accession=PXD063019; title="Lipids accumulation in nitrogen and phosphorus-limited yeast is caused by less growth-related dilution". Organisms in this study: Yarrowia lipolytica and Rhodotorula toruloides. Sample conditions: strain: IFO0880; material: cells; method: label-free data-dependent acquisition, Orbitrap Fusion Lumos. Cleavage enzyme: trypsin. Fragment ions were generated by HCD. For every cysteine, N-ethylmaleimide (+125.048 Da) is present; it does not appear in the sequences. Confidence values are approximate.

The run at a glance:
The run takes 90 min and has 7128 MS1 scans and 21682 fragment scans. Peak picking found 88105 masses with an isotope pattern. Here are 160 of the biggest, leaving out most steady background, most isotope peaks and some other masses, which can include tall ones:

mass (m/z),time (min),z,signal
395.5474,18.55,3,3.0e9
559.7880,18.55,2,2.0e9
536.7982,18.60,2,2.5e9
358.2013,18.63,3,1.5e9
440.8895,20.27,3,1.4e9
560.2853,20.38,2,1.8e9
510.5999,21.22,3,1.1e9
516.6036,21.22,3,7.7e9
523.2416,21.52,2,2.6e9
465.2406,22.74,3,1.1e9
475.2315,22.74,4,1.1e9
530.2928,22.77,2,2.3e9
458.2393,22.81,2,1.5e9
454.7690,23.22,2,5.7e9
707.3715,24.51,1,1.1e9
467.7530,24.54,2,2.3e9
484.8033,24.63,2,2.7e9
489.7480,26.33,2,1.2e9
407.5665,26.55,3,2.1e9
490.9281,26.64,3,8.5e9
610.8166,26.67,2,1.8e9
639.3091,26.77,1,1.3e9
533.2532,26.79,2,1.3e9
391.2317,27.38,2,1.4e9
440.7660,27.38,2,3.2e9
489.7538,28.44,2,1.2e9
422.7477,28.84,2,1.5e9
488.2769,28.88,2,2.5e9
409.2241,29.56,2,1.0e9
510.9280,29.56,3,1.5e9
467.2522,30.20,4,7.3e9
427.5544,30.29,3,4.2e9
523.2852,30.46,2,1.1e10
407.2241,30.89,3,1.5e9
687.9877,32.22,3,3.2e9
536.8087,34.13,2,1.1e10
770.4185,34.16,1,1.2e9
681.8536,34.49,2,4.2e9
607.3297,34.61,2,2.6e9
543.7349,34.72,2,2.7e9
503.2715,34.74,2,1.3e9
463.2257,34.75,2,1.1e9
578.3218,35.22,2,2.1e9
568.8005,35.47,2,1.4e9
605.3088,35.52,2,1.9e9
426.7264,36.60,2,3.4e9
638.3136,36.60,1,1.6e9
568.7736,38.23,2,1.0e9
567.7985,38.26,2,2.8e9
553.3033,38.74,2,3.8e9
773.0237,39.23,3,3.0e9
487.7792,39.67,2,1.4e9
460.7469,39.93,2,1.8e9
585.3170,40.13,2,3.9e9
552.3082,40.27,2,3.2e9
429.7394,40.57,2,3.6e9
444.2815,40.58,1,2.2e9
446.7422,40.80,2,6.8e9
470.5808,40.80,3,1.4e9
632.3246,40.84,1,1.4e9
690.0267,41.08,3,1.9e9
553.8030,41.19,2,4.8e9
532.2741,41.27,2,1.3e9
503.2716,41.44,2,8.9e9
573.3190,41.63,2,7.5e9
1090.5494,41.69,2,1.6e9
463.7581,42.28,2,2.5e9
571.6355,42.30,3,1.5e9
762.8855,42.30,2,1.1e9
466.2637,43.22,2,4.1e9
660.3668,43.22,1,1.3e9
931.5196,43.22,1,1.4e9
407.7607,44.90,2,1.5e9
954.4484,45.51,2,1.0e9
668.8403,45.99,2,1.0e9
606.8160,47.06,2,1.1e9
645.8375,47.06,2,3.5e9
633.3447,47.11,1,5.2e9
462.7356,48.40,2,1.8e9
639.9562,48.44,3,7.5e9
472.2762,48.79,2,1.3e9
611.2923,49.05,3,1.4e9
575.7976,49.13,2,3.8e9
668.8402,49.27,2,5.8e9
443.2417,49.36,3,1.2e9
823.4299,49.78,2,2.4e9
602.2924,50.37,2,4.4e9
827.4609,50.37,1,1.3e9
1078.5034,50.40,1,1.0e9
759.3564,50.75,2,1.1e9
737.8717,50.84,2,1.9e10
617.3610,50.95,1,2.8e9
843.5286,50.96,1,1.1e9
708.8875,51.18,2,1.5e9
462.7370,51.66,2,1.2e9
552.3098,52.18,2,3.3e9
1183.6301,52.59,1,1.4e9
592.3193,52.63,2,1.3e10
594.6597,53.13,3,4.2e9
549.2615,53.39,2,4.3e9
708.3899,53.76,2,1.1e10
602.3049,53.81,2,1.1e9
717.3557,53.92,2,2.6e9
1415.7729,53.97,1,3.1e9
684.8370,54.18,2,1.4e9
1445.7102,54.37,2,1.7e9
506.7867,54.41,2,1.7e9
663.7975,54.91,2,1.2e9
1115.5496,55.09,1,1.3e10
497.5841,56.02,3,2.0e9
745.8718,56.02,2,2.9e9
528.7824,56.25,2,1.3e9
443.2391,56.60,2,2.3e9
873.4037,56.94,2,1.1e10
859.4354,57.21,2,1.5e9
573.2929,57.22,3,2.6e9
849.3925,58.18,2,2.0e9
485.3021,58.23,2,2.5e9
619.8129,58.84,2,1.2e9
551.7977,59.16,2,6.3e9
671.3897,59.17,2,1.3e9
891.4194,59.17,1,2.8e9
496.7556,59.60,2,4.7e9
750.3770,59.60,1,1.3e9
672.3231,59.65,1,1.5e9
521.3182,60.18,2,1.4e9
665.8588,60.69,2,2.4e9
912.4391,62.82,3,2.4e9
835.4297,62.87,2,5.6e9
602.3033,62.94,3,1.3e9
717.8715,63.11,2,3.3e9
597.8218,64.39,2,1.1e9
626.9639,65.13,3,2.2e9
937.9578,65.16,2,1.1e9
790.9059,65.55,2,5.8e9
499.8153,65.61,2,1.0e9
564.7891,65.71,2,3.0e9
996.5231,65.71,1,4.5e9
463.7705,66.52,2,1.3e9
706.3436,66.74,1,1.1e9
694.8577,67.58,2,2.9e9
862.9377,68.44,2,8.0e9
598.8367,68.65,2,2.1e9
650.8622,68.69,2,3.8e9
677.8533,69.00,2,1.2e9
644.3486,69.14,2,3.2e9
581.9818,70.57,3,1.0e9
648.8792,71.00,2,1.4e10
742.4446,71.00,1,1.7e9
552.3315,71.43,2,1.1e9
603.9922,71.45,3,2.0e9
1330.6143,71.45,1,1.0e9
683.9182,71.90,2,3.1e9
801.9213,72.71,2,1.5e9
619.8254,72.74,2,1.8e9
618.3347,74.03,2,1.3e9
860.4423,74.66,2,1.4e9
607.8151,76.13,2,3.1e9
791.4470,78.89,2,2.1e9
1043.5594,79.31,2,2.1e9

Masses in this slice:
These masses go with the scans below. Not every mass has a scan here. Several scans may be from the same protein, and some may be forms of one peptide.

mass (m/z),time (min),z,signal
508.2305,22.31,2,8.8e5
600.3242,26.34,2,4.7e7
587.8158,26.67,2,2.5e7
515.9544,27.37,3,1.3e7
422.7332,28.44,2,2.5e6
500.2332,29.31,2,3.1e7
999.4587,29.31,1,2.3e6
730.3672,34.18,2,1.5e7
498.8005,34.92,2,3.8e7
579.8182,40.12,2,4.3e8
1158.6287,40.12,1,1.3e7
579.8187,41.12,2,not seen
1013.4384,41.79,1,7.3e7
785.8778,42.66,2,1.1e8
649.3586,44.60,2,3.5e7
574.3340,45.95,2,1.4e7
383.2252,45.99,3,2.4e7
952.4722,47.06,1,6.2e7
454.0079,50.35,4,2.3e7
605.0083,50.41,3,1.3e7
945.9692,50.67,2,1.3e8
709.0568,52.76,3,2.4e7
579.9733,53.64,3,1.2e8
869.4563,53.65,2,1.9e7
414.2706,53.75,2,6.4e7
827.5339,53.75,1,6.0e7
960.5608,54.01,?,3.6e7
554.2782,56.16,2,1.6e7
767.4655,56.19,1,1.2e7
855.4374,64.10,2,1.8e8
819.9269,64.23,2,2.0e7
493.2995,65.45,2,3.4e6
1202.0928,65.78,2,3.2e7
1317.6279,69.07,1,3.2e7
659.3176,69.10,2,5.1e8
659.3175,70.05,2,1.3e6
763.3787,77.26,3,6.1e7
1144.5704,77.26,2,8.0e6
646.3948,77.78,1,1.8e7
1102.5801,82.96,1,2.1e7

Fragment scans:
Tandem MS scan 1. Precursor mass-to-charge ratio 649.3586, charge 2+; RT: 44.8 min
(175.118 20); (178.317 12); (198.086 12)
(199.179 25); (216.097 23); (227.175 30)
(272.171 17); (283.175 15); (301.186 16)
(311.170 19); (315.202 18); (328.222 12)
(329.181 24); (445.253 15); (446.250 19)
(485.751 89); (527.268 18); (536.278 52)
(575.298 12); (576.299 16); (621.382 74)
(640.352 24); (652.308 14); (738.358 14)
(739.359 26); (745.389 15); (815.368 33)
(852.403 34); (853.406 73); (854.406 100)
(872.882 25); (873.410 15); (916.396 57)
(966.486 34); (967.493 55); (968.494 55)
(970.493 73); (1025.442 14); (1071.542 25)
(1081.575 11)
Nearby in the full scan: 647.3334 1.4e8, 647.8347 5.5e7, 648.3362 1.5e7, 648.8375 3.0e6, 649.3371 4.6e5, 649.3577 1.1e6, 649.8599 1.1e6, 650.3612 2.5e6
Labelled peaks: 175.12 y1+, 199.18 a2+, 227.18 b2+, 328.22 b3+, 485.75 y8++, 527.27 y9-H2O++, 536.28 y9++, 640.35 precursor-H2O++, 745.39 y6+, 970.49 y8+, 1071.54 y9+
Candidates, best first:
1. LLTPQQEAELR | 65%
Protein: CP-type G domain-containing protein (AAT19DRAFT_14363, A0A2T0ABG4), if the peptide is right

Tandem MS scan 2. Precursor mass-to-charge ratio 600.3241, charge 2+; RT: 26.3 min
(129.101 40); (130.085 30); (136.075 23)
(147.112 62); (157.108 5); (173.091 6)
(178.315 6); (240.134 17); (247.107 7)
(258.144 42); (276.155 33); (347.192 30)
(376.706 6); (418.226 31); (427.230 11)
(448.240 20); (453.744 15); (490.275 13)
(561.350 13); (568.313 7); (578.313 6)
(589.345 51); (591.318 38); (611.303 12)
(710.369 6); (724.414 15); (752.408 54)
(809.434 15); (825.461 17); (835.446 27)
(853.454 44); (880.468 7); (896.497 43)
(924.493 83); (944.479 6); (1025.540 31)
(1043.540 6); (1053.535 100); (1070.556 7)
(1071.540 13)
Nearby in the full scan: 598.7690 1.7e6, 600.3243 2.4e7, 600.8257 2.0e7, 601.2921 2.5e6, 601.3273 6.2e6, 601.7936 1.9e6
Labelled peaks: 129.10 y1-H2O+, 130.09 y1-NH3+, 136.08 immonium Y, 147.11 y1+, 173.09 TA internal, 258.14 y2-H2O+, 276.16 y2+, 347.19 y3+, 376.71 b6++, 418.23 b7-H2O++, 427.23 b7++, 448.24 y4+, 453.74 b8-H2O++, 490.28 b4+, 561.35 a5+, 589.35 b5+, 591.32 precursor-H2O++, 611.30 y5+, 710.37 y6+, 724.41 a6+, 752.41 b6+, 825.46 a7+, 835.45 b7-H2O+, 853.45 b7+, 896.50 a8+, 924.49 b8+, 944.48 y8+, 1025.54 a9+, 1043.54 y9+, 1053.54 b9+
Candidates, best first:
1. RVAYVYTAQ[+0.9840]K | 99%
Protein: 60S ribosomal protein l33 (Rt10032_c06g2708, A0A511KE95)

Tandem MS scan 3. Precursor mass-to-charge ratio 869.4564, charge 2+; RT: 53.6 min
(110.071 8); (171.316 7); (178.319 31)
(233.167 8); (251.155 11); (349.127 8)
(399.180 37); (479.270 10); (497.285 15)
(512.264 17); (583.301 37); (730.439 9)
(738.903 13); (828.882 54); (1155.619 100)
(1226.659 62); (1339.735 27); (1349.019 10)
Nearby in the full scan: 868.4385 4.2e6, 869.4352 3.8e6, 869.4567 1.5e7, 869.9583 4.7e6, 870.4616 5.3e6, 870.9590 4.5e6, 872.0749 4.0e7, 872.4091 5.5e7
Labelled peaks: 110.07 immonium H, 399.18 b3+, 497.29 y5+, 512.26 b4+, 583.30 b5+, 738.90 y14++, 1155.62 y11+, 1226.66 y12+, 1339.74 y13+
Candidates, best first:
1. FNHLAPVEYVAPPAGR | 90%
Protein: BY PROTMAP: gi|647399996|emb|CDR45051.1| RHTO0S10e04544g1_1 [Rhodosporidium toruloides] (FGENESH: predicted gene_6.219, A0A0K3CJT1)

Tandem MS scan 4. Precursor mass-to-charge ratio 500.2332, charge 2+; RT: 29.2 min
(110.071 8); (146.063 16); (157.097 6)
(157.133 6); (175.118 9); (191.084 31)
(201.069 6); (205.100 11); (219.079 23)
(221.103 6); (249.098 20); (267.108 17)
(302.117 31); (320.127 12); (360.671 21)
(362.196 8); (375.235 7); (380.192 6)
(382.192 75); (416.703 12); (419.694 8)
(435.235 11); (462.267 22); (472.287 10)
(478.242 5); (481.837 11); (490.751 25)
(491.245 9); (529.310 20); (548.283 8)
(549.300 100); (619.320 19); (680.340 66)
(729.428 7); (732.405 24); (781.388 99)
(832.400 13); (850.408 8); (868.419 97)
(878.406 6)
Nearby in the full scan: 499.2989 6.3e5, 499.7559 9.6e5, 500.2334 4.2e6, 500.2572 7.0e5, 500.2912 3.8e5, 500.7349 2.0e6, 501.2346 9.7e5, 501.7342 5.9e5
Labelled peaks: 175.12 y1+, 191.08 a2+, 201.07 b2-H2O+, 219.08 b2+, 302.12 b3-H2O+, 320.13 b3+, 375.24 y3+, 382.19 y7-H2O++, 462.27 y4+, 549.30 y5+, 680.34 y6+, 781.39 y7+, 850.41 y8-H2O+, 868.42 y8+
Candidates, best first:
1. MSTMSSSLR | 99%
Protein: Protein transport protein SEC22 (AAT19DRAFT_14417, A0A2T0ABN3)

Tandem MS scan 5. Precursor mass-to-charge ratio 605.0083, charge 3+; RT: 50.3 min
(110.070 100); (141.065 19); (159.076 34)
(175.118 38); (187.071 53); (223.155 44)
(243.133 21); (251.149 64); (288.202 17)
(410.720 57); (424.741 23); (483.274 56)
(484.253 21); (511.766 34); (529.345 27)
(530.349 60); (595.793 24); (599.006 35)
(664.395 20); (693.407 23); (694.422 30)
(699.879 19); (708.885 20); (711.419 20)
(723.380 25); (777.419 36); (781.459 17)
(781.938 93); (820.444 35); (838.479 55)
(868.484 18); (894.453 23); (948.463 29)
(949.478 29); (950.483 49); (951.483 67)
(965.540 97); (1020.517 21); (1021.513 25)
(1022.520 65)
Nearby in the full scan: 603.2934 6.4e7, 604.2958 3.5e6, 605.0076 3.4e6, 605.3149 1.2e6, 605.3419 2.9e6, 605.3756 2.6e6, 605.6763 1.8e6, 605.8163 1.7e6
Labelled peaks: 110.07 immonium H, 223.16 a2+, 251.15 b2+, 424.74 b7++, 483.27 y9++, 599.01 precursor-H2O+++, 693.41 b6-H2O+, 694.42 y6+, 699.88 b13-H2O++, 708.89 b13++, 711.42 b6+, 777.42 b14++, 781.46 y7+, 781.94 y14++, 838.48 y15++, 868.48 y8+, 965.54 y9+
Candidates, best first:
1. HLFLLSHPSSPVTHLK | 99%
Protein: BY PROTMAP: gi|647399996|emb|CDR45051.1| RHTO0S10e04544g1_1 [Rhodosporidium toruloides] (FGENESH: predicted gene_6.219, A0A0K3CJT1)

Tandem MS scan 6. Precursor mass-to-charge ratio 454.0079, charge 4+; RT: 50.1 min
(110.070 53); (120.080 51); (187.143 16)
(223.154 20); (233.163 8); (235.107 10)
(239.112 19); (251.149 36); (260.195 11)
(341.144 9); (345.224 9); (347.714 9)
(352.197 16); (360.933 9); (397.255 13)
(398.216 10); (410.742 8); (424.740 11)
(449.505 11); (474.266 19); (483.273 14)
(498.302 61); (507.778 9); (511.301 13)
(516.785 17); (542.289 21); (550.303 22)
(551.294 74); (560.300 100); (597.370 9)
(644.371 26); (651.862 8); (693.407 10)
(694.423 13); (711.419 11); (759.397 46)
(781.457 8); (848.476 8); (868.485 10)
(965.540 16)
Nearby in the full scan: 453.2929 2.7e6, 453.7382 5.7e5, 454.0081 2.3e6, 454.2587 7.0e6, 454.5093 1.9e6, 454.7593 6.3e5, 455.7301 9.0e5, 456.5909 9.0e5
Same neutral mass as scan 5, in a different charge state and at about the same time. Recurring here: scan 5's b2+, b6+, b7++, y6+, y7+, y8+, y9+ and y9++.
Labelled peaks: 110.07 immonium H, 120.08 immonium F, 223.15 a2+, 239.11 TH internal, 251.15 b2+, 260.20 y2+, 347.71 y6++, 352.20 THL internal, 397.26 y3+, 398.22 b3+, 424.74 b7++, 449.51 precursor-H2O++++, 474.27 y9-H2O++, 483.27 y9++, 498.30 y4+, 507.78 b9-H2O++, 511.30 b4+, 516.79 b9++, 551.29 b10-H2O++, 560.30 b10++, 597.37 y5+, 651.86 y12++, 693.41 b6-H2O+, 694.42 y6+, 711.42 b6+, 781.46 y7+, 848.48 b7+, 868.49 y8+, 965.54 y9+
Candidates, best first:
1. HLFLLSHPSSPVTHLK | 99%
Protein: BY PROTMAP: gi|647399996|emb|CDR45051.1| RHTO0S10e04544g1_1 [Rhodosporidium toruloides] (FGENESH: predicted gene_6.219, A0A0K3CJT1)

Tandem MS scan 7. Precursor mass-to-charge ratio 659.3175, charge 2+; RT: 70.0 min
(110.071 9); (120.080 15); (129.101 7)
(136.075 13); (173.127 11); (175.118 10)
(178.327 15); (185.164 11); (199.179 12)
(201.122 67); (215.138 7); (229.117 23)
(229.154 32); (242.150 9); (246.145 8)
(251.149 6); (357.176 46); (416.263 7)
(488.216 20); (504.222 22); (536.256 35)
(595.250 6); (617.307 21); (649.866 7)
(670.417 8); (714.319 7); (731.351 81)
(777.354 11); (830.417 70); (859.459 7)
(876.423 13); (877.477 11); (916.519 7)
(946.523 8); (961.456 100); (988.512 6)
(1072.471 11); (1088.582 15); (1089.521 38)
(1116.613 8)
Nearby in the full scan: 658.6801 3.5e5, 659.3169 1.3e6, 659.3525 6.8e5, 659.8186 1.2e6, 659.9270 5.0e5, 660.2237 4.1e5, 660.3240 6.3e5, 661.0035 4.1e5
Labelled peaks: 175.12 y1+, 201.12 a2+, 215.14 IT internal, 229.12 b2+, 242.15 LQ internal, 357.18 b3+, 488.22 b4+, 504.22 y3+, 536.26 y8-H2O++, 617.31 y4+, 714.32 y5-NH3+, 731.35 y5+, 830.42 y6+, 961.46 y7+, 1089.52 y8+
Candidates, best first:
1. DLQMVNITCR | 99%
Protein: Prohibitin (AAT19DRAFT_9801, A0A2T0A100)

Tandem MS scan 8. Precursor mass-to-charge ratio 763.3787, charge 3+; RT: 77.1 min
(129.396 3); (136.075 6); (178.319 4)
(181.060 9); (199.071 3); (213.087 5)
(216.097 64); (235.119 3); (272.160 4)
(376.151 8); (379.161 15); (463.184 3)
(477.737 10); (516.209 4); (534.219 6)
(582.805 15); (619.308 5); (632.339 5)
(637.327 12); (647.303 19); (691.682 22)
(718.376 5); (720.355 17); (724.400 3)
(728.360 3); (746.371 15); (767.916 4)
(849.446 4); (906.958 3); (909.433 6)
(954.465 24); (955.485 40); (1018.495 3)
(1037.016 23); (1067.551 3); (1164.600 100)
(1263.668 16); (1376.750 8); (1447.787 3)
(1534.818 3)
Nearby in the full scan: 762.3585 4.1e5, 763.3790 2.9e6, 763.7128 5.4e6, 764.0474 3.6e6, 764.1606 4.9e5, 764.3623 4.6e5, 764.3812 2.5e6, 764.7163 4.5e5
Labelled peaks: 136.08 immonium Y, 199.07 b2-NH3+, 213.09 PD internal, 216.10 b2+, 235.12 PH internal, 272.16 SAL internal, 376.15 YPD internal, 379.16 b3+, 463.18 PDYS internal, 477.74 y8++, 534.22 PDYSA internal, 582.81 y10++, 632.34 y11++, 637.33 y17+++, 647.30 PDYSAL internal, 691.68 y18+++, 720.36 y6+, 724.40 y13++, 767.92 y14++, 849.45 y15++, 906.96 y16++, 954.47 y8+, 955.49 y17++, 1037.02 y18++, 1067.55 y9+, 1164.60 y10+, 1263.67 y11+, 1376.75 y12+, 1447.79 y13+, 1534.82 y14+
Candidates, best first:
1. SQYPDYSALVPLPHPAEFEK | 99%
Protein: BY PROTMAP: gi|647399996|emb|CDR45051.1| RHTO0S10e04544g1_1 [Rhodosporidium toruloides] (FGENESH: predicted gene_6.219, A0A0K3CJT1)

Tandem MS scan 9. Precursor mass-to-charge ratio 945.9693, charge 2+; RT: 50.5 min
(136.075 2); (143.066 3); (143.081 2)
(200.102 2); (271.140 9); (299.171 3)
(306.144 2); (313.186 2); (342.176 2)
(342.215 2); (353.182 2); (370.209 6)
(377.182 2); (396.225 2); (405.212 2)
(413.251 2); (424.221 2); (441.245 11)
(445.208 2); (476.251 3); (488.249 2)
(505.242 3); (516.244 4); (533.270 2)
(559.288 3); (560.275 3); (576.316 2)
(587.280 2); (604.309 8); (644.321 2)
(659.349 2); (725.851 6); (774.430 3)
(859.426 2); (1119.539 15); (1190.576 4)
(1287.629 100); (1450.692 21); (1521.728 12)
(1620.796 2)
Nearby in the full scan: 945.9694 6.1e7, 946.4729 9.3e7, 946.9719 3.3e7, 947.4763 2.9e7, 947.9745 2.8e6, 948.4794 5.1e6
Labelled peaks: 136.08 immonium Y, 143.08 b2+, 200.10 AQ internal, 271.14 b3+, 299.17 AQV internal, 342.22 a4+, 353.18 b4-NH3+, 370.21 b4+, 413.25 a5+, 424.22 b5-NH3+, 441.25 b5+, 560.28 y10++, 576.32 a6+, 587.28 b6-NH3+, 604.31 b6+, 644.32 y12++, 659.35 y6+, 725.85 y13++, 859.43 y8+, 1119.54 y10+, 1190.58 y11+, 1287.63 y12+, 1450.69 y13+, 1521.73 y14+, 1620.80 y15+
Candidates, best first:
1. AAQVAYPAPYAENAVAER | 99%
Protein: Glutathione S-transferase 3, mitochondrial (FGENESH: predicted gene_7.412, A0A0K3CLT2)

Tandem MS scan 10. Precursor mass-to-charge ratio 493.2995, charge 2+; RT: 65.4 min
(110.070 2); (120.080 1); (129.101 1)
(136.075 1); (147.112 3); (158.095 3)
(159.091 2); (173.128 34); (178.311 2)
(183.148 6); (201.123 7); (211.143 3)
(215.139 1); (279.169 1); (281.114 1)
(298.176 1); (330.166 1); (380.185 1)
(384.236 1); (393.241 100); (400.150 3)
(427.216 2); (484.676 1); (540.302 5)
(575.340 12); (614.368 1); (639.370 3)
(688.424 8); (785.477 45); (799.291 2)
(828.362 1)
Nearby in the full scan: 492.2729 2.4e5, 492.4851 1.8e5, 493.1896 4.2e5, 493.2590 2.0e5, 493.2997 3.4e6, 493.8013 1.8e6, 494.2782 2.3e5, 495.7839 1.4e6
Labelled peaks: 129.10 y1-H2O+, 147.11 y1+, 173.13 a2+, 183.15 LP-CO internal, 201.12 b2+, 211.14 LP internal, 279.17 y5-H2O++, 298.18 b3+, 330.17 LSE internal, 384.24 y7-H2O++, 393.24 y7++, 427.22 PLSE internal, 540.30 PLSEL internal, 575.34 y5+, 639.37 PLSELV internal, 688.42 y6+, 785.48 y7+
Candidates, best first:
1. SLPLSELVK | 98%
Protein: pyridoxal kinase (FGENESH: predicted gene_6.61, A0A0K3CED8)

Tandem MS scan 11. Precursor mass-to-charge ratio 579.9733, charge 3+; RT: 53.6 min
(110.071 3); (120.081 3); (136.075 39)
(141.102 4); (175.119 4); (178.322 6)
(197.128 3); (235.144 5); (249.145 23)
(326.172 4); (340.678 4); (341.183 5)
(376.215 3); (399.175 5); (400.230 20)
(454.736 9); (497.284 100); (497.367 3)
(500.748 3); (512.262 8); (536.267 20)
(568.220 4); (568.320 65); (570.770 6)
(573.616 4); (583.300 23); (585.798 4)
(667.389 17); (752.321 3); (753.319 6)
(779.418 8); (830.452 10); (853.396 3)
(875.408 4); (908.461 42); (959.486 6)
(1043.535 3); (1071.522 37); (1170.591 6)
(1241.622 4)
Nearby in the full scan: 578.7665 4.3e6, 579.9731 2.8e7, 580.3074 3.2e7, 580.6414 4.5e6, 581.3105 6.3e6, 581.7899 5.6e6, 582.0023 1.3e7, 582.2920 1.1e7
Same neutral mass as scan 3, in a different charge state and at about the same time. Recurring here: that scan's b3+, b4+, b5+ and y5+.
Labelled peaks: 110.07 immonium H, 120.08 immonium F, 136.08 immonium Y, 175.12 y1+, 197.13 PV internal, 249.15 y5++, 326.17 PVE internal, 340.68 b6++, 399.18 b3+, 400.23 y4+, 454.74 b8++, 497.28 y5+, 512.26 b4+, 536.27 b9++, 568.32 y6+, 583.30 b5+, 585.80 b10++, 667.39 y7+, 779.42 b7+, 830.45 y8+, 908.46 b8+, 959.49 y9+, 1043.54 a9+, 1071.52 b9+, 1170.59 b10+, 1241.62 b11+
Candidates, best first:
1. FNHLAPVEYVAPPAGR | 99%
Protein: BY PROTMAP: gi|647399996|emb|CDR45051.1| RHTO0S10e04544g1_1 [Rhodosporidium toruloides] (FGENESH: predicted gene_6.219, A0A0K3CJT1)

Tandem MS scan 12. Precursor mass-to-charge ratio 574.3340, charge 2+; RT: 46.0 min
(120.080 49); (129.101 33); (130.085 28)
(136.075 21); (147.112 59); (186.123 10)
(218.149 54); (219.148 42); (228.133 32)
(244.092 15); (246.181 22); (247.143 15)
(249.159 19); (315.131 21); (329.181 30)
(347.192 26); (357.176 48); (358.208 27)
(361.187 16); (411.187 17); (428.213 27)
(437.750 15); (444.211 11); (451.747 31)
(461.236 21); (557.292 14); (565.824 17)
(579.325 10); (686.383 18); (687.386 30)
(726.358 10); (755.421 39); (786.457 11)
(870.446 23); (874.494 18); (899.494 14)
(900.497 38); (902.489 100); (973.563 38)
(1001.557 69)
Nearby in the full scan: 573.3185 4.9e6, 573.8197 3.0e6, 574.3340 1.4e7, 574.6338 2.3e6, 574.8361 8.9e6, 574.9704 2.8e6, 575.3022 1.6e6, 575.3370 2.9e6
Labelled peaks: 120.08 immonium F, 129.10 y1-H2O+, 130.09 y1-NH3+, 136.08 immonium Y, 147.11 y1+, 246.18 y2+, 451.75 b8++, 565.82 precursor-NH3++, 755.42 b7+, 874.49 a8+, 902.49 b8+, 973.56 a9+, 1001.56 b9+
Candidates, best first:
1. PGLRPYAFVK | 55%
Protein: Protein transport protein SEC22 (AAT19DRAFT_14417, A0A2T0ABN3), if the peptide is right

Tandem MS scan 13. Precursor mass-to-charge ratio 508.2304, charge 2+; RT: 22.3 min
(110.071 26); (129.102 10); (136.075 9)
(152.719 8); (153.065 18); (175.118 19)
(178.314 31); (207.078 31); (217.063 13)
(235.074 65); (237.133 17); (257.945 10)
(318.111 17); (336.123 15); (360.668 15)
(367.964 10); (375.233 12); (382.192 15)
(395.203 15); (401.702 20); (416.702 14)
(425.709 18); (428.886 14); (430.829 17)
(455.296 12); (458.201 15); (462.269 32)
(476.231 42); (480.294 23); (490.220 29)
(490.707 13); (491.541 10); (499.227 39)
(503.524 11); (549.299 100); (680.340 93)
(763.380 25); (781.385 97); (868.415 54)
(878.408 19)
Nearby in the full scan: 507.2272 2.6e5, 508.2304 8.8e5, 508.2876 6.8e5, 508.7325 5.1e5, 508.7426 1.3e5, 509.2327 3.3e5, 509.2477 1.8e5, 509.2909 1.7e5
Against scan 4, the neutral mass is about 15.99 Da heavier. Recurring here: that scan's y1+, y3+, y4+, y5+, y6+, y7+ and y8+. Moved by the same mass: that scan's b2+ to 235.07, b3+ to 336.12.
Labelled peaks: 175.12 y1+, 207.08 a2+, 217.06 b2-H2O+, 235.07 b2+, 318.11 b3-H2O+, 336.12 b3+, 375.23 y3+, 382.19 y7-H2O++, 425.71 y8-H2O++, 462.27 y4+, 476.23 precursor-CH4SO++, 499.23 precursor-H2O++, 549.30 y5+, 680.34 y6+, 763.38 y7-H2O+, 781.39 y7+, 868.42 y8+
Candidates, best first:
1. M[+15.9949]STMSSSLR | 99%
Protein: Protein transport protein SEC22 (AAT19DRAFT_14417, A0A2T0ABN3)

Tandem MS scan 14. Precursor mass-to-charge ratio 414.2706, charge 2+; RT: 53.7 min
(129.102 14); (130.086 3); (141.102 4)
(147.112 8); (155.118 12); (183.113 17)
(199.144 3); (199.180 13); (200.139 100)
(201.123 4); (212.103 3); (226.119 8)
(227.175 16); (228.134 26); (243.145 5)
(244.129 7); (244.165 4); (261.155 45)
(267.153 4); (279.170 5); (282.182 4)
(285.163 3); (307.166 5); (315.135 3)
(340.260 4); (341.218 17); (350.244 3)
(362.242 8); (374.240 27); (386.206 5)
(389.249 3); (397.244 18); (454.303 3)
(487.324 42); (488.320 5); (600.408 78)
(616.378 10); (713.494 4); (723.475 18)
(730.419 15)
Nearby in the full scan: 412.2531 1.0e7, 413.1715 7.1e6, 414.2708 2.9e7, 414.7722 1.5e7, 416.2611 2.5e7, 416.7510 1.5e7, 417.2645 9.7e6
Labelled peaks: 129.10 y1-H2O+, 130.09 y1-NH3+, 147.11 y1+, 199.18 LL-CO internal, 200.14 a2+, 227.18 LL internal, 228.13 b2+, 243.15 y2-H2O+, 244.13 y2-NH3+, 244.17 y4++, 261.16 y2+, 340.26 LLL internal, 341.22 b3+, 374.24 y3+, 454.30 b4+, 487.32 y4+, 600.41 y5+, 713.49 y6+
Candidates, best first:
1. NLLLINK | 99%
Protein: CP-type G domain-containing protein (AAT19DRAFT_14363, A0A2T0ABG4)

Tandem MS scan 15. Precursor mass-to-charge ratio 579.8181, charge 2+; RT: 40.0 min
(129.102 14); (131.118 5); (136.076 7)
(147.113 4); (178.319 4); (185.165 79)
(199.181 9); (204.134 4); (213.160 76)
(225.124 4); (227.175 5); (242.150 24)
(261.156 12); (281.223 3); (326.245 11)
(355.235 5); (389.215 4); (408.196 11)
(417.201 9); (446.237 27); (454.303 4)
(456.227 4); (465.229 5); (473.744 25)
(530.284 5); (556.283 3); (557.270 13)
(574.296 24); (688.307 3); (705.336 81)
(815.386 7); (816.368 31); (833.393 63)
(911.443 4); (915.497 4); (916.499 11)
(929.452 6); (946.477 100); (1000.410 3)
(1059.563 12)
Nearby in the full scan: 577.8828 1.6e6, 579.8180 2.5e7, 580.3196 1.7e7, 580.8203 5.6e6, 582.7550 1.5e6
Labelled peaks: 129.10 y1-H2O+, 147.11 y1+, 185.17 a2+, 199.18 LL-CO internal, 204.13 y2+, 213.16 b2+, 227.18 LL internal, 242.15 LQ internal, 261.16 y3+, 326.25 b3+, 355.24 LLQ internal, 389.22 y4+, 417.20 y8++, 446.24 y5+, 454.30 b4+, 465.23 y9-NH3++, 473.74 y9++, 530.28 y10++, 557.27 y6-NH3+, 574.30 y6+, 688.31 y7-NH3+, 705.34 y7+, 816.37 y8-NH3+, 833.39 y8+, 929.45 y9-NH3+, 946.48 y9+, 1059.56 y10+
Candidates, best first:
1. VLLQMQGQGGK | 99%
Protein: FGENESH: predicted gene_10.30 protein (FGENESH: predicted gene_10.30, A0A0K3CKX2)

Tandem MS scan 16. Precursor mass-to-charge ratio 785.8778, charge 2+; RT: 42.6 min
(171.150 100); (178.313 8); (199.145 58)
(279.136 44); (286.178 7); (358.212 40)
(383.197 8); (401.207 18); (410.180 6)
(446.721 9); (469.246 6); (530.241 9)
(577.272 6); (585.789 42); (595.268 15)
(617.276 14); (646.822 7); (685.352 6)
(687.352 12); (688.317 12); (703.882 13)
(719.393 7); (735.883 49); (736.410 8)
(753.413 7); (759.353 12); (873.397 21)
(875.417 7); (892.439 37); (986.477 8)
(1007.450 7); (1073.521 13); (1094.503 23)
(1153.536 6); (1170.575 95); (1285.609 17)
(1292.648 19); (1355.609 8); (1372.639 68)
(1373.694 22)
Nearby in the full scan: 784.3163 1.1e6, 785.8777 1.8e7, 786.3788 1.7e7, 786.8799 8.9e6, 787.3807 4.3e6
Labelled peaks: 171.15 a2+, 199.15 b2+, 279.14 y2+, 286.18 b3+, 383.20 b4-H2O+, 401.21 b4+, 530.24 y4+, 577.27 y11-NH3++, 585.79 y11++, 617.28 y5+, 646.82 b13++, 688.32 y6+, 759.35 y7+, 873.40 y8+, 986.48 y9+, 1073.52 y10+, 1153.54 y11-NH3+, 1170.58 y11+, 1285.61 y12+, 1292.65 b13+, 1355.61 y13-NH3+, 1372.64 y13+
Candidates, best first:
1. VVSDPSLNAASHNPY | 99%
Protein: CP-type G domain-containing protein (AAT19DRAFT_14363, A0A2T0ABG4)

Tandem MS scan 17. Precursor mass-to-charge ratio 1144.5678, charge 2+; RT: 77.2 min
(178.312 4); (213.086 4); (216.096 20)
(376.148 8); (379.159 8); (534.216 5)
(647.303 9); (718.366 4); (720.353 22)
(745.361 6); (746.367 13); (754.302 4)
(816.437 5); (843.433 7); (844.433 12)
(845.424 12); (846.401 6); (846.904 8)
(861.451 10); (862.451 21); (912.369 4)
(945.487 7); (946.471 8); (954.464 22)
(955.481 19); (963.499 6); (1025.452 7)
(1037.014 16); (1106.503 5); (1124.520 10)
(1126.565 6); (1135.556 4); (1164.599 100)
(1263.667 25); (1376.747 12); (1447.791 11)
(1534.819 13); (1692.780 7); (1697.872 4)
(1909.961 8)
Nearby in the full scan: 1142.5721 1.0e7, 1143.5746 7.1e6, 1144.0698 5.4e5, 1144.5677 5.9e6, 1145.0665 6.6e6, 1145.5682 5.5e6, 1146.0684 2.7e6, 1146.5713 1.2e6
The same neutral mass as scan 8, in a different charge state and at about the same time. The peaks in common include scan 8's y8+, y10+, y11+, y12+, y13+, y14+, y17++ and y18++.
Labelled peaks: 213.09 PD internal, 216.10 b2+, 376.15 YPD internal, 379.16 b3+, 534.22 PDYSA internal, 647.30 PDYSAL internal, 720.35 y6+, 754.30 b6+, 912.37 b8+, 946.47 y17-H2O++, 954.46 y8+, 955.48 y17++, 1025.45 b9+, 1037.01 y18++, 1106.50 b10-H2O+, 1124.52 b10+, 1135.56 precursor-H2O++, 1164.60 y10+, 1263.67 y11+, 1376.75 y12+, 1447.79 y13+, 1534.82 y14+, 1697.87 y15+, 1909.96 y17+
Candidates, best first:
1. SQYPDYSALVPLPHPAEFEK | 99%
Protein: BY PROTMAP: gi|647399996|emb|CDR45051.1| RHTO0S10e04544g1_1 [Rhodosporidium toruloides] (FGENESH: predicted gene_6.219, A0A0K3CJT1)

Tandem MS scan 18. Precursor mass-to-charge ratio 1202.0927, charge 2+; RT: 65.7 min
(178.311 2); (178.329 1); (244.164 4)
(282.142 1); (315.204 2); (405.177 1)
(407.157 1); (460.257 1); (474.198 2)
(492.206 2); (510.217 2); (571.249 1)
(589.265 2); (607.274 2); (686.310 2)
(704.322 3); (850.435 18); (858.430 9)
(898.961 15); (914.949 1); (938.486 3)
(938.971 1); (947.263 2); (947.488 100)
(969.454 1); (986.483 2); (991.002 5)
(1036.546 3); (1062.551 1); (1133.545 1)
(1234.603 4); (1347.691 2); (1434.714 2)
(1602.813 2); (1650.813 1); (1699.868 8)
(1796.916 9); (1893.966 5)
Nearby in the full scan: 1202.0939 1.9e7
Labelled peaks: 244.16 y2+, 282.14 SPP internal, 315.20 y3+, 405.18 b4-H2O+, 460.26 PPPPA internal, 492.21 b5-H2O+, 510.22 b5+, 589.27 b6-H2O+, 607.27 b6+, 686.31 b7-H2O+, 704.32 b7+, 850.44 y17++, 858.43 y9+, 898.96 y18++, 938.49 y19-H2O++, 938.97 y19-NH3++, 947.49 y19++, 969.45 b10+, 986.48 y10+, 991.00 y20++, 1133.55 y11+, 1234.60 y12+, 1347.69 y13+, 1434.71 y14+, 1602.81 y16+, 1699.87 y17+, 1796.92 y18+, 1893.97 y19+
Candidates, best first:
1. SSTFSPPPPASLTFQPSASSNAPK | 99%
Protein: BY PROTMAP: gi|472584465|gb|EMS22059.1| apoptosis regulator [Rhodosporidium toruloides NP11] gi|647395195|emb|CDR36437.1| RHTO0S02e02102g1_1 [Rhodosporidium toruloides] (FGENESH: predicted gene_17.145, A0A0K3CVT2)

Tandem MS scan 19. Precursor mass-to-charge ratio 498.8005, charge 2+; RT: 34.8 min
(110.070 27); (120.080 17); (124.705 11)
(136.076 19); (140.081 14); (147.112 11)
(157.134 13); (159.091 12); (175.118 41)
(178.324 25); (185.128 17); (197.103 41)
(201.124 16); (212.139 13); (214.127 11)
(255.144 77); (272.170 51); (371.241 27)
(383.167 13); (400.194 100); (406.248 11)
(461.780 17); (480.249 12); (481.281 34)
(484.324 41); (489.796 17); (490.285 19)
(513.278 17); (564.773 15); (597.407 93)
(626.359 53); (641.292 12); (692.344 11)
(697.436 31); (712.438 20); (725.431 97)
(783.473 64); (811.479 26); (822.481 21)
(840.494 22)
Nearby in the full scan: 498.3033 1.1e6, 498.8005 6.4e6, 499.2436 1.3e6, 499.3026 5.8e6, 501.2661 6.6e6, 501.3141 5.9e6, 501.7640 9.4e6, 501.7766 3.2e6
Labelled peaks: 175.12 y1+, 197.10 b2-NH3+, 214.13 b2+, 255.14 y2-NH3+, 272.17 y2+, 371.24 y3+, 383.17 b4-NH3+, 400.19 b4+, 461.78 y8-NH3++, 484.32 y4+, 489.80 precursor-H2O++, 490.29 precursor-NH3++, 513.28 b5+, 597.41 y5+, 626.36 b6+, 697.44 a7+, 712.44 y6+, 725.43 b7+, 783.47 y7+, 822.48 b8+
Candidates, best first:
1. GRADLIVPR | 99%
Protein: pyridoxal kinase (FGENESH: predicted gene_6.61, A0A0K3CED8)

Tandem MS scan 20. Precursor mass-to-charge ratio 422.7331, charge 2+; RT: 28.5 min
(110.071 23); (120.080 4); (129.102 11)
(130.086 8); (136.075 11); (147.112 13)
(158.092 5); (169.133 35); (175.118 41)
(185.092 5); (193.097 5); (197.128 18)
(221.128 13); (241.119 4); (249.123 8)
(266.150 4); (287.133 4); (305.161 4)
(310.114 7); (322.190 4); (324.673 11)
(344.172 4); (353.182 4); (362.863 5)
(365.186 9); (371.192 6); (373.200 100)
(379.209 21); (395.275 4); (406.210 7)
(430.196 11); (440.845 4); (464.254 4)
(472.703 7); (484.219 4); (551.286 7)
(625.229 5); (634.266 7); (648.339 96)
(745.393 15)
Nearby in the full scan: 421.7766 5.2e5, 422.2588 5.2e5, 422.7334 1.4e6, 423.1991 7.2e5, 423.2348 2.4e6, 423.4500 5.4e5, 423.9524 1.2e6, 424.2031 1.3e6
Labelled peaks: 129.10 y1-H2O+, 130.09 y1-NH3+, 147.11 y1+, 169.13 a2+, 185.09 PS internal, 197.13 b2+, 324.67 y6++, 365.19 y3+, 371.19 PSVS internal, 373.20 y7++, 464.25 y4+, 551.29 y5+, 648.34 y6+, 745.39 y7+
Candidates, best first:
1. VPPSVSMK | 99%
Protein: BY PROTMAP: gi|647399996|emb|CDR45051.1| RHTO0S10e04544g1_1 [Rhodosporidium toruloides] (FGENESH: predicted gene_6.219, A0A0K3CJT1)

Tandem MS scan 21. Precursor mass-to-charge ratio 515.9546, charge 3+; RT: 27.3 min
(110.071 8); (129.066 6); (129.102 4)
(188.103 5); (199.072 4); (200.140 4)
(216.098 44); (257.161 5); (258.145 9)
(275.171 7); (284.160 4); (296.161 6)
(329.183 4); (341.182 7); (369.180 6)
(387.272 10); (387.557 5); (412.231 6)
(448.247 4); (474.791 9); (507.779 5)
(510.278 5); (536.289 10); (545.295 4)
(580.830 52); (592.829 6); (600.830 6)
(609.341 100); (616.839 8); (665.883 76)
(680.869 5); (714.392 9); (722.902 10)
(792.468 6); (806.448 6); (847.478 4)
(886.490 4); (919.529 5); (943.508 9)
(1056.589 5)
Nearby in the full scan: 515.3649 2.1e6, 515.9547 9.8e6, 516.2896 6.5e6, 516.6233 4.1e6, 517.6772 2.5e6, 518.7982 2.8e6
Labelled peaks: 110.07 immonium H, 129.10 y1-H2O+, 188.10 a2+, 199.07 b2-NH3+, 216.10 b2+, 257.16 y2-H2O+, 258.15 y2-NH3+, 275.17 y2+, 329.18 b3+, 369.18 b4-NH3+, 412.23 y3+, 474.79 y8++, 510.28 precursor-NH3+++, 580.83 y10++, 600.83 y11-NH3++, 609.34 y11++, 665.88 y12++, 714.39 y13-NH3++, 722.90 y13++, 792.47 y7+
Candidates, best first:
1. TNLGPDRPAIVHQK | 99%
Protein: Putative ribonuclease III (FGENESH: predicted gene_8.154, A0A0K3CHL5)

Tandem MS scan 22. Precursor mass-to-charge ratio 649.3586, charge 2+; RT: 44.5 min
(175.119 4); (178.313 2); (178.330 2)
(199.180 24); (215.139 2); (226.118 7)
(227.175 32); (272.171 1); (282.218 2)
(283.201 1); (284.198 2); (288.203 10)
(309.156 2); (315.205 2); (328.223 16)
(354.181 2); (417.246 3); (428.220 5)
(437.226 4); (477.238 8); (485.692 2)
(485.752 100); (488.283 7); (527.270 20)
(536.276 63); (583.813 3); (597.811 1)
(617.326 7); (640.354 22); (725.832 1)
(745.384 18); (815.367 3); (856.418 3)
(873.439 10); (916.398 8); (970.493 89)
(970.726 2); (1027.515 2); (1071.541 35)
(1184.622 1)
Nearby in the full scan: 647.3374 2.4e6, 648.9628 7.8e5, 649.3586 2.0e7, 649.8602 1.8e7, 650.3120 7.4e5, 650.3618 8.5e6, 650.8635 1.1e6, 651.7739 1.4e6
Labelled peaks: 175.12 y1+, 199.18 a2+, 215.14 LT internal, 226.12 PQ internal, 227.18 b2+, 288.20 y2+, 328.22 b3+, 417.25 y3+, 428.22 y7-H2O++, 437.23 y7++, 477.24 y8-NH3++, 485.75 y8++, 488.28 y4+, 527.27 y9-H2O++, 536.28 y9++, 583.81 y10-H2O++, 617.33 y5+, 640.35 precursor-H2O++, 745.38 y6+, 856.42 y7-NH3+, 873.44 y7+, 970.49 y8+, 1071.54 y9+, 1184.62 y10+
Candidates, best first:
1. LLTPQQEAELR | 99%
Protein: CP-type G domain-containing protein (AAT19DRAFT_14363, A0A2T0ABG4)

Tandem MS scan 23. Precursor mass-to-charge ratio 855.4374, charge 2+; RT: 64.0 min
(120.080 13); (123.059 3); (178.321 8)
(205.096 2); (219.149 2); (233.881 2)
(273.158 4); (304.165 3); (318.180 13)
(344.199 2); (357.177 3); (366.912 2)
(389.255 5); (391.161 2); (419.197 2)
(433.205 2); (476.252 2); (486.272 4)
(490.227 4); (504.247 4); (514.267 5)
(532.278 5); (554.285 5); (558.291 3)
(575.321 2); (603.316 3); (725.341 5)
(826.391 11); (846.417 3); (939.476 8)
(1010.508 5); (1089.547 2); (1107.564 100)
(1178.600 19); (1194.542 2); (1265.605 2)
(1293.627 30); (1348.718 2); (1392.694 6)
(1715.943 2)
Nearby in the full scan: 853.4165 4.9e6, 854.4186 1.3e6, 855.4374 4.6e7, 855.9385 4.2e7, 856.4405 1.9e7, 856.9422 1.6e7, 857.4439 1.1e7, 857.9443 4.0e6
Labelled peaks: 120.08 immonium F, 205.10 GF internal, 304.17 GFV internal, 318.18 b3+, 433.21 y4-NH3+, 514.27 b5-H2O+, 532.28 b5+, 554.29 y11++, 575.32 a6+, 603.32 b6+, 725.34 y7+, 826.39 y8+, 939.48 y9+, 1010.51 y10+, 1089.55 y11-H2O+, 1107.56 y11+, 1178.60 y12+, 1293.63 y13+, 1392.69 y14+
Candidates, best first:
1. LGFVDAPALTTSSSTSR | 99%
Protein: pyridoxal kinase (FGENESH: predicted gene_6.61, A0A0K3CED8)

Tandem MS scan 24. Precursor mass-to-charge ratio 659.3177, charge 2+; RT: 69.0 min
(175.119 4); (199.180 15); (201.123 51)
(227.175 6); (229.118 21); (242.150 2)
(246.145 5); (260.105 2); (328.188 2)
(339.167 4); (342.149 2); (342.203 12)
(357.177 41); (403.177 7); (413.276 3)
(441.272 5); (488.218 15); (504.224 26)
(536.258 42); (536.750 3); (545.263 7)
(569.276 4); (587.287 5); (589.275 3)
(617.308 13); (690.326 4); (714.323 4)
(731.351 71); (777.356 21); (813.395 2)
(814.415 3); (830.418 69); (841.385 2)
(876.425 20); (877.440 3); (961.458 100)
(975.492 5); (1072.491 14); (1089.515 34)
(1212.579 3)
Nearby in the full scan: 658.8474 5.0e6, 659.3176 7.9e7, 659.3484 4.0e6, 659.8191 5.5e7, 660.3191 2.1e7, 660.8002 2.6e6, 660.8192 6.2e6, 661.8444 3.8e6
The same precursor as scan 7. The peaks in common include that scan's b4+, y1+, y3+, y4+, y5+, y6+, y7+ and y8+.
Labelled peaks: 175.12 y1+, 201.12 a2+, 229.12 b2+, 242.15 LQ internal, 260.11 QM internal, 339.17 b3-H2O+, 357.18 b3+, 403.18 y2+, 488.22 b4+, 504.22 y3+, 536.26 y8-H2O++, 536.75 y8-NH3++, 545.26 y8++, 569.28 b5-H2O+, 587.29 b5+, 617.31 y4+, 714.32 y5-NH3+, 731.35 y5+, 813.40 y6-NH3+, 814.42 b7+, 830.42 y6+, 961.46 y7+, 1072.49 y8-NH3+, 1089.52 y8+
Candidates, best first:
1. DLQMVNITCR | 99%
Protein: Prohibitin (AAT19DRAFT_9801, A0A2T0A100)

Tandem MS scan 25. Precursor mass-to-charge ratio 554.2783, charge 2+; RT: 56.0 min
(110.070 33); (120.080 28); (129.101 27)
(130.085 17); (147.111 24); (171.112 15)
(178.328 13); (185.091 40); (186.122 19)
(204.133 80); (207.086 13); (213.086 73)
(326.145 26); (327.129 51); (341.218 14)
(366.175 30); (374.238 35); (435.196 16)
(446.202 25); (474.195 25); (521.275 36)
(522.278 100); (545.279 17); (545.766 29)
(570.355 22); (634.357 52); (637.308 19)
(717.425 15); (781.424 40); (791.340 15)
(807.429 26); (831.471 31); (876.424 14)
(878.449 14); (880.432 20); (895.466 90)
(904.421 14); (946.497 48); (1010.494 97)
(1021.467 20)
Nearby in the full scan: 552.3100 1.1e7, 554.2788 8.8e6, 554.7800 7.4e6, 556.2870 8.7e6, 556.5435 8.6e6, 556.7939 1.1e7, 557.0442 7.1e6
Labelled peaks: no ion series assigned
Candidates, best first: unassigned

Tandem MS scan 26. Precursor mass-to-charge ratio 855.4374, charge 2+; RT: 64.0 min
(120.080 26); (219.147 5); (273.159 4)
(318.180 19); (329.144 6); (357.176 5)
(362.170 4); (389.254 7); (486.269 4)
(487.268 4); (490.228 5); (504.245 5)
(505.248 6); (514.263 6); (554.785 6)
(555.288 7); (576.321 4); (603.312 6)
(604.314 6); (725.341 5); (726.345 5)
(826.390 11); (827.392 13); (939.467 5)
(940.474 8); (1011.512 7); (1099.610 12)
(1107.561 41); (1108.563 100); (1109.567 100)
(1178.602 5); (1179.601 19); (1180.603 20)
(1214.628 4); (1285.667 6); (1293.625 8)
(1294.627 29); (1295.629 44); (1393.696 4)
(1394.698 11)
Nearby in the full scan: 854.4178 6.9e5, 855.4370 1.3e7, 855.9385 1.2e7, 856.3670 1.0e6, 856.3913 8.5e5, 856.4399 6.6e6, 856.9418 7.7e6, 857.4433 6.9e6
Same precursor as scan 23 and at about the same time. Shared peaks include scan 23's b3+, b6+, y7+, y8+, y9+, y11+, y12+ and y13+.
Labelled peaks: 120.08 immonium F, 318.18 b3+, 362.17 FVD internal, 514.26 b5-H2O+, 603.31 b6+, 725.34 y7+, 826.39 y8+, 939.47 y9+, 1107.56 y11+, 1178.60 y12+, 1293.63 y13+
Candidates, best first:
1. LGFVDAPALTTSSSTSR | 90%
Protein: pyridoxal kinase (FGENESH: predicted gene_6.61, A0A0K3CED8)

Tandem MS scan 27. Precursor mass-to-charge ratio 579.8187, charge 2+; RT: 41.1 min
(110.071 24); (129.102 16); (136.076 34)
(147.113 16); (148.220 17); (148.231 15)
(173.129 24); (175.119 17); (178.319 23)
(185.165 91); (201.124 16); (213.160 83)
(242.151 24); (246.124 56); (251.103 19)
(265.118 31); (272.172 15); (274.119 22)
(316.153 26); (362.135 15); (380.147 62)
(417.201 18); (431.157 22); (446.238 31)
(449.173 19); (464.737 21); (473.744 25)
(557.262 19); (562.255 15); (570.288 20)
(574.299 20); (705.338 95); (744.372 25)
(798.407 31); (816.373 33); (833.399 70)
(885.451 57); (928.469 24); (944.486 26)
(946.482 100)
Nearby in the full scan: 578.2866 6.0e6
The same precursor as scan 15. Shared peaks include scan 15's y1+, y5+, y6+, y7+, y8+, y8++, y9+ and y9++.
Labelled peaks: 129.10 y1-H2O+, 147.11 y1+, 185.17 a2+, 213.16 b2+, 242.15 LQ internal, 417.20 y8++, 446.24 y5+, 473.74 y9++, 557.26 y6-NH3+, 574.30 y6+, 705.34 y7+, 816.37 y8-NH3+, 833.40 y8+, 946.48 y9+
Candidates, best first:
1. VLLQMQGQGGK | 99%
Protein: FGENESH: predicted gene_10.30 protein (FGENESH: predicted gene_10.30, A0A0K3CKX2)

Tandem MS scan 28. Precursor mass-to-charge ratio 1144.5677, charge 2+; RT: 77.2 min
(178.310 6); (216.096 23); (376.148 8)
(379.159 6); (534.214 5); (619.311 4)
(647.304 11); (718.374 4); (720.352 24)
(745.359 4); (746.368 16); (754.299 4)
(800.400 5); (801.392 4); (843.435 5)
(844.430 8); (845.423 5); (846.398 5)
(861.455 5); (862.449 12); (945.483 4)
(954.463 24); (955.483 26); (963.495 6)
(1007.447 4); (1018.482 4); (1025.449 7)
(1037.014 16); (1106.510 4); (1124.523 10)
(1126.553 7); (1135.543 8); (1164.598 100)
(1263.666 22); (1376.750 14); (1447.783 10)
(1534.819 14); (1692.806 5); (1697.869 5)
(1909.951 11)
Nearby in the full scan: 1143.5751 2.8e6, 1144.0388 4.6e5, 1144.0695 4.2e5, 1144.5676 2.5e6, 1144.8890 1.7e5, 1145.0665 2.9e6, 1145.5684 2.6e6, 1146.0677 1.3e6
Same precursor as scan 17 and at about the same time. Recurring here: scan 17's y11+, y12+, y13+, y14+, y15+, y17+, y17++ and y18++.
Labelled peaks: 216.10 b2+, 376.15 YPD internal, 379.16 b3+, 534.21 PDYSA internal, 647.30 PDYSAL internal, 720.35 y6+, 754.30 b6+, 954.46 y8+, 955.48 y17++, 1007.45 b9-H2O+, 1025.45 b9+, 1037.01 y18++, 1106.51 b10-H2O+, 1124.52 b10+, 1135.54 precursor-H2O++, 1164.60 y10+, 1263.67 y11+, 1376.75 y12+, 1447.78 y13+, 1534.82 y14+, 1697.87 y15+, 1909.95 y17+
Candidates, best first:
1. SQYPDYSALVPLPHPAEFEK | 99%
Protein: BY PROTMAP: gi|647399996|emb|CDR45051.1| RHTO0S10e04544g1_1 [Rhodosporidium toruloides] (FGENESH: predicted gene_6.219, A0A0K3CJT1)

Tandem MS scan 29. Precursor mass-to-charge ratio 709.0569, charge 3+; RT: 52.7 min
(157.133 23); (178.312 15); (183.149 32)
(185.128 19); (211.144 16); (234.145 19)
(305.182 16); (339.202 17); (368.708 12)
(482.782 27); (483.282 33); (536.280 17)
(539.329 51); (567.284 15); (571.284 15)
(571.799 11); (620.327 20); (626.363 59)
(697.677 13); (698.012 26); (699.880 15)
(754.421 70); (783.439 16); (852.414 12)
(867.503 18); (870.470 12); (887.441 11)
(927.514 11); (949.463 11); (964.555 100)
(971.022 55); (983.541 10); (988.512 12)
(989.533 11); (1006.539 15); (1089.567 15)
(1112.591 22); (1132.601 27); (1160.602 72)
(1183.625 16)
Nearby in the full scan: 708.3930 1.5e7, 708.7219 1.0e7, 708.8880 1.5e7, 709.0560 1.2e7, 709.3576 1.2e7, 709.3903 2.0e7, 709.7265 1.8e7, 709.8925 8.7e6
Labelled peaks: 157.13 a2+, 183.15 PI-CO internal, 185.13 b2+, 211.14 PI internal, 339.20 PIQ internal, 368.71 y7-H2O++, 482.78 y9++, 483.28 y9++ isotope, 536.28 b11-H2O++, 539.33 y5+, 571.80 b12-H2O++, 620.33 b13-H2O++, 626.36 y6+, 754.42 y7+, 867.50 y8+, 964.56 y9+, 988.51 b10+, 1089.57 b11+, 1132.60 a12+, 1160.60 b12+
Candidates, best first:
1. LASTGRPSAFTAPIQSPAPVR picked at isotope +1 | 90%
Protein: Alpha/Beta hydrolase fold (FGENESH: predicted gene_6.510, A0A0K3CGK4)

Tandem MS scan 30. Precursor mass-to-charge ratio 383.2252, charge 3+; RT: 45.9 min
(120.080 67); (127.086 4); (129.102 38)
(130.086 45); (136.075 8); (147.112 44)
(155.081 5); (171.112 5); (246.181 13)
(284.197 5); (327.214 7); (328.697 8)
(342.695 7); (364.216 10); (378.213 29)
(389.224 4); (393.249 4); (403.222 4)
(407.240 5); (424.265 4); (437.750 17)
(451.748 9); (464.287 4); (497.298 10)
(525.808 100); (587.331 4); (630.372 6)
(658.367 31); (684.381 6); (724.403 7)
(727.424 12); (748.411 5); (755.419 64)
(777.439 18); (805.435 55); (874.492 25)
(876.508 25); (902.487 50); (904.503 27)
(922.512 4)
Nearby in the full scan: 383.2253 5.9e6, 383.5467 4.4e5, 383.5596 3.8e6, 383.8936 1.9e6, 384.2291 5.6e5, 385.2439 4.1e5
Labelled peaks: 120.08 immonium F, 127.09 a2+, 129.10 y1-H2O+, 130.09 y1-NH3+, 136.08 immonium Y, 147.11 y1+, 155.08 b2+, 171.11 GL internal, 246.18 y2+, 327.21 GLR internal, 342.70 b6++, 378.21 b7++, 393.25 y3+, 407.24 b4-NH3+, 424.27 b4+, 451.75 b8++, 464.29 y4+, 497.30 y8++, 525.81 y9++, 684.38 b6+, 724.40 y6+, 727.42 a7+, 755.42 b7+, 874.49 a8+, 902.49 b8+
Candidates, best first:
1. PGLRPYAFVK | 99%
Protein: Protein transport protein SEC22 (AAT19DRAFT_14417, A0A2T0ABN3)

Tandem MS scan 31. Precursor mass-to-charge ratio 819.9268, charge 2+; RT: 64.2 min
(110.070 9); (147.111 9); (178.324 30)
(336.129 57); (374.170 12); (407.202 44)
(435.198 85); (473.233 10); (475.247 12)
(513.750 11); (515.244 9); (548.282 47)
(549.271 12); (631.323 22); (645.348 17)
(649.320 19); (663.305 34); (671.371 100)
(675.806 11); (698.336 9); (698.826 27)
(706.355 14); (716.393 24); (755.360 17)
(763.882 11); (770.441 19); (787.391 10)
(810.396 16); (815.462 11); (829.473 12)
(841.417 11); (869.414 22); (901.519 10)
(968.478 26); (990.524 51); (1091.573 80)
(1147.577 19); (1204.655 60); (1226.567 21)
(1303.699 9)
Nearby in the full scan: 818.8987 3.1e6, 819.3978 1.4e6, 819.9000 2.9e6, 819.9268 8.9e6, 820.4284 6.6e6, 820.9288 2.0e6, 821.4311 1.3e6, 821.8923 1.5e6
Labelled peaks: 110.07 immonium H, 147.11 y1+, 336.13 b3+, 407.20 a4+, 435.20 b4+, 548.28 b5+, 631.32 b6-H2O+, 671.37 y7+, 706.36 b7+, 770.44 y8+, 841.42 a8+, 869.41 b8+, 968.48 b9+, 990.52 y10+, 1091.57 y11+, 1204.66 y12+
Candidates, best first:
1. [-17.0265]-QSHVLTGYVPGADALK | 99%
Protein: pyridoxal kinase (FGENESH: predicted gene_6.61, A0A0K3CED8)

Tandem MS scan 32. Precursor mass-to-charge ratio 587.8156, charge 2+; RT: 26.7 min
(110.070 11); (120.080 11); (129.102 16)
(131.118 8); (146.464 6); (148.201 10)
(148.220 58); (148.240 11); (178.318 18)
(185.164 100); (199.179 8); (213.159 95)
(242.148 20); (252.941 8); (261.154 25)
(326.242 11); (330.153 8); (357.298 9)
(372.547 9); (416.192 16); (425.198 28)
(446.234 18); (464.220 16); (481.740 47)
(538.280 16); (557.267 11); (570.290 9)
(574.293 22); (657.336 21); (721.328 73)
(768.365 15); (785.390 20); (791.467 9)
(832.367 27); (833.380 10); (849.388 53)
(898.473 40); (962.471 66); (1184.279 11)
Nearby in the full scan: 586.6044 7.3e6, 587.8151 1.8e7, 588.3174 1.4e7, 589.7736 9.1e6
Relative to scan 27, this peptide measures about 15.99 Da heavier. The peaks in common include scan 27's b2+, y5+ and y6+. Shifted by that mass, divided by the ion's charge: scan 27's y7+ to 721.33, y8+ to 849.39, y8++ to 425.20, y9+ to 962.47, y9++ to 481.74.
Labelled peaks: 129.10 y1-H2O+, 185.16 a2+, 213.16 b2+, 242.15 LQ internal, 261.15 y3+, 326.24 b3+, 425.20 y8++, 446.23 y5+, 481.74 y9++, 538.28 y10++, 557.27 y6-NH3+, 574.29 y6+, 721.33 y7+, 785.39 y8-CH4SO+, 832.37 y8-NH3+, 849.39 y8+, 898.47 y9-CH4SO+, 962.47 y9+
Candidates, best first:
1. VLLQM[+15.9949]QGQGGK | 99%
Protein: FGENESH: predicted gene_10.30 protein (FGENESH: predicted gene_10.30, A0A0K3CKX2)

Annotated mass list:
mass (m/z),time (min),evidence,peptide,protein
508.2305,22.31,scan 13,M[+15.9949]STMSSSLR,Protein transport protein SEC22 (A0A2T0ABN3)
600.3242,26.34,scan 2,RVAYVYTAQ[+0.9840]K,60S ribosomal protein l33 (A0A511KE95)
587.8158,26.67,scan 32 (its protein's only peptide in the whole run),VLLQM[+15.9949]QGQGGK,FGENESH: predicted gene_10.30 protein (A0A0K3CKX2) (rests on one peptide)
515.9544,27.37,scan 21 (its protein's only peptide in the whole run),TNLGPDRPAIVHQK,Putative ribonuclease III (A0A0K3CHL5) (rests on one peptide)
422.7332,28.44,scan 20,VPPSVSMK,BY PROTMAP: gi|647399996|emb|CDR45051.1| RHTO0S10e04544g1_1 [Rhodosporidium toruloides] (A0A0K3CJT1)
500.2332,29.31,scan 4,MSTMSSSLR,Protein transport protein SEC22 (A0A2T0ABN3)
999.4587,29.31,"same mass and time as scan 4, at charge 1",MSTMSSSLR,Protein transport protein SEC22 (A0A2T0ABN3)
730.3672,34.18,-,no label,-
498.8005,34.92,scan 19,GRADLIVPR,pyridoxal kinase (A0A0K3CED8)
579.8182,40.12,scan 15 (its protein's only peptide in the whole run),VLLQMQGQGGK,FGENESH: predicted gene_10.30 protein (A0A0K3CKX2) (rests on one peptide)
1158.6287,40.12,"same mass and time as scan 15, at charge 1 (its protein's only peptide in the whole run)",VLLQMQGQGGK,FGENESH: predicted gene_10.30 protein (A0A0K3CKX2) (rests on one peptide)
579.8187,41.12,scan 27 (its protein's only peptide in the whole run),VLLQMQGQGGK,FGENESH: predicted gene_10.30 protein (A0A0K3CKX2) (rests on one peptide)
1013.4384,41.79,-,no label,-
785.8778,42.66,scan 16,VVSDPSLNAASHNPY,CP-type G domain-containing protein (A0A2T0ABG4)
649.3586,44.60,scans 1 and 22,LLTPQQEAELR,CP-type G domain-containing protein (A0A2T0ABG4)
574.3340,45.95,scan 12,PGLRPYAFVK (uncertain),"Protein transport protein SEC22 (A0A2T0ABN3), if the peptide is right"
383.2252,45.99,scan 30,PGLRPYAFVK,Protein transport protein SEC22 (A0A2T0ABN3)
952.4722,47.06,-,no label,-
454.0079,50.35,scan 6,HLFLLSHPSSPVTHLK,BY PROTMAP: gi|647399996|emb|CDR45051.1| RHTO0S10e04544g1_1 [Rhodosporidium toruloides] (A0A0K3CJT1)
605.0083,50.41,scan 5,HLFLLSHPSSPVTHLK,BY PROTMAP: gi|647399996|emb|CDR45051.1| RHTO0S10e04544g1_1 [Rhodosporidium toruloides] (A0A0K3CJT1)
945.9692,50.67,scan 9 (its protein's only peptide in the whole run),AAQVAYPAPYAENAVAER,"Glutathione S-transferase 3, mitochondrial (A0A0K3CLT2) (rests on one peptide)"
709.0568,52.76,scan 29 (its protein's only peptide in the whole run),LASTGRPSAFTAPIQSPAPVR picked at isotope +1,Alpha/Beta hydrolase fold (A0A0K3CGK4) (rests on one peptide)
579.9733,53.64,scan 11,FNHLAPVEYVAPPAGR,BY PROTMAP: gi|647399996|emb|CDR45051.1| RHTO0S10e04544g1_1 [Rhodosporidium toruloides] (A0A0K3CJT1)
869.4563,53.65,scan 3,FNHLAPVEYVAPPAGR,BY PROTMAP: gi|647399996|emb|CDR45051.1| RHTO0S10e04544g1_1 [Rhodosporidium toruloides] (A0A0K3CJT1)
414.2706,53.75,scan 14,NLLLINK,CP-type G domain-containing protein (A0A2T0ABG4)
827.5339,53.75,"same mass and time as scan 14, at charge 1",NLLLINK,CP-type G domain-containing protein (A0A2T0ABG4)
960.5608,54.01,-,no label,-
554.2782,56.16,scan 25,no label,-
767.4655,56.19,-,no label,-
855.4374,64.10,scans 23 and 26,LGFVDAPALTTSSSTSR,pyridoxal kinase (A0A0K3CED8)
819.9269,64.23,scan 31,[-17.0265]-QSHVLTGYVPGADALK,pyridoxal kinase (A0A0K3CED8)
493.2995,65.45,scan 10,SLPLSELVK,pyridoxal kinase (A0A0K3CED8)
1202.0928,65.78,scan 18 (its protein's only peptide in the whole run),SSTFSPPPPASLTFQPSASSNAPK,BY PROTMAP: gi|472584465|gb|EMS22059.1| apoptosis regulator [Rhodosporidium toruloides NP11] gi|647395195|emb|CDR36437.1| RHTO0S02e02102g1_1 [Rhodosporidium toruloides] (A0A0K3CVT2) (rests on one peptide)
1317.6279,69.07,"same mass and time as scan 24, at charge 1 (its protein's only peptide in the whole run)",DLQMVNITCR,Prohibitin (A0A2T0A100) (rests on one peptide)
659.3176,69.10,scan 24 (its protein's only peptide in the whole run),DLQMVNITCR,Prohibitin (A0A2T0A100) (rests on one peptide)
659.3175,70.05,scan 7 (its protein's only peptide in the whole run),DLQMVNITCR,Prohibitin (A0A2T0A100) (rests on one peptide)
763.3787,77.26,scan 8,SQYPDYSALVPLPHPAEFEK,BY PROTMAP: gi|647399996|emb|CDR45051.1| RHTO0S10e04544g1_1 [Rhodosporidium toruloides] (A0A0K3CJT1)
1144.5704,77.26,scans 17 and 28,SQYPDYSALVPLPHPAEFEK,BY PROTMAP: gi|647399996|emb|CDR45051.1| RHTO0S10e04544g1_1 [Rhodosporidium toruloides] (A0A0K3CJT1)
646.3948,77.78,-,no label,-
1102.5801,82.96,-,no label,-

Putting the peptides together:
- Scans 3, 5, 6, 8, 11, 17, 20 and 28: 4 peptides of BY PROTMAP: gi|647399996|emb|CDR45051.1| RHTO0S10e04544g1_1 [Rhodosporidium toruloides] (FGENESH: predicted gene_6.219, A0A0K3CJT1). These scans cover residues 62-69, 157-172, 356-375 and 442-457 of its 599 residues.
- Scans 4, 13 and 30: 2 peptides of Protein transport protein SEC22 (AAT19DRAFT_14417, A0A2T0ABN3). These scans cover residues 139-148 and 210-218 of its 259 residues. Scan 12 may belong here too.
- Scans 10, 19, 23, 26 and 31: 4 peptides of pyridoxal kinase (FGENESH: predicted gene_6.61, A0A0K3CED8). These scans cover residues 82-97, 190-215 and 307-315 of its 418 residues.
- Scans 14, 16 and 22: 3 peptides of CP-type G domain-containing protein (AAT19DRAFT_14363, A0A2T0ABG4). These scans cover residues 93-118 and 236-242 of its 689 residues. Scan 1 may belong here too.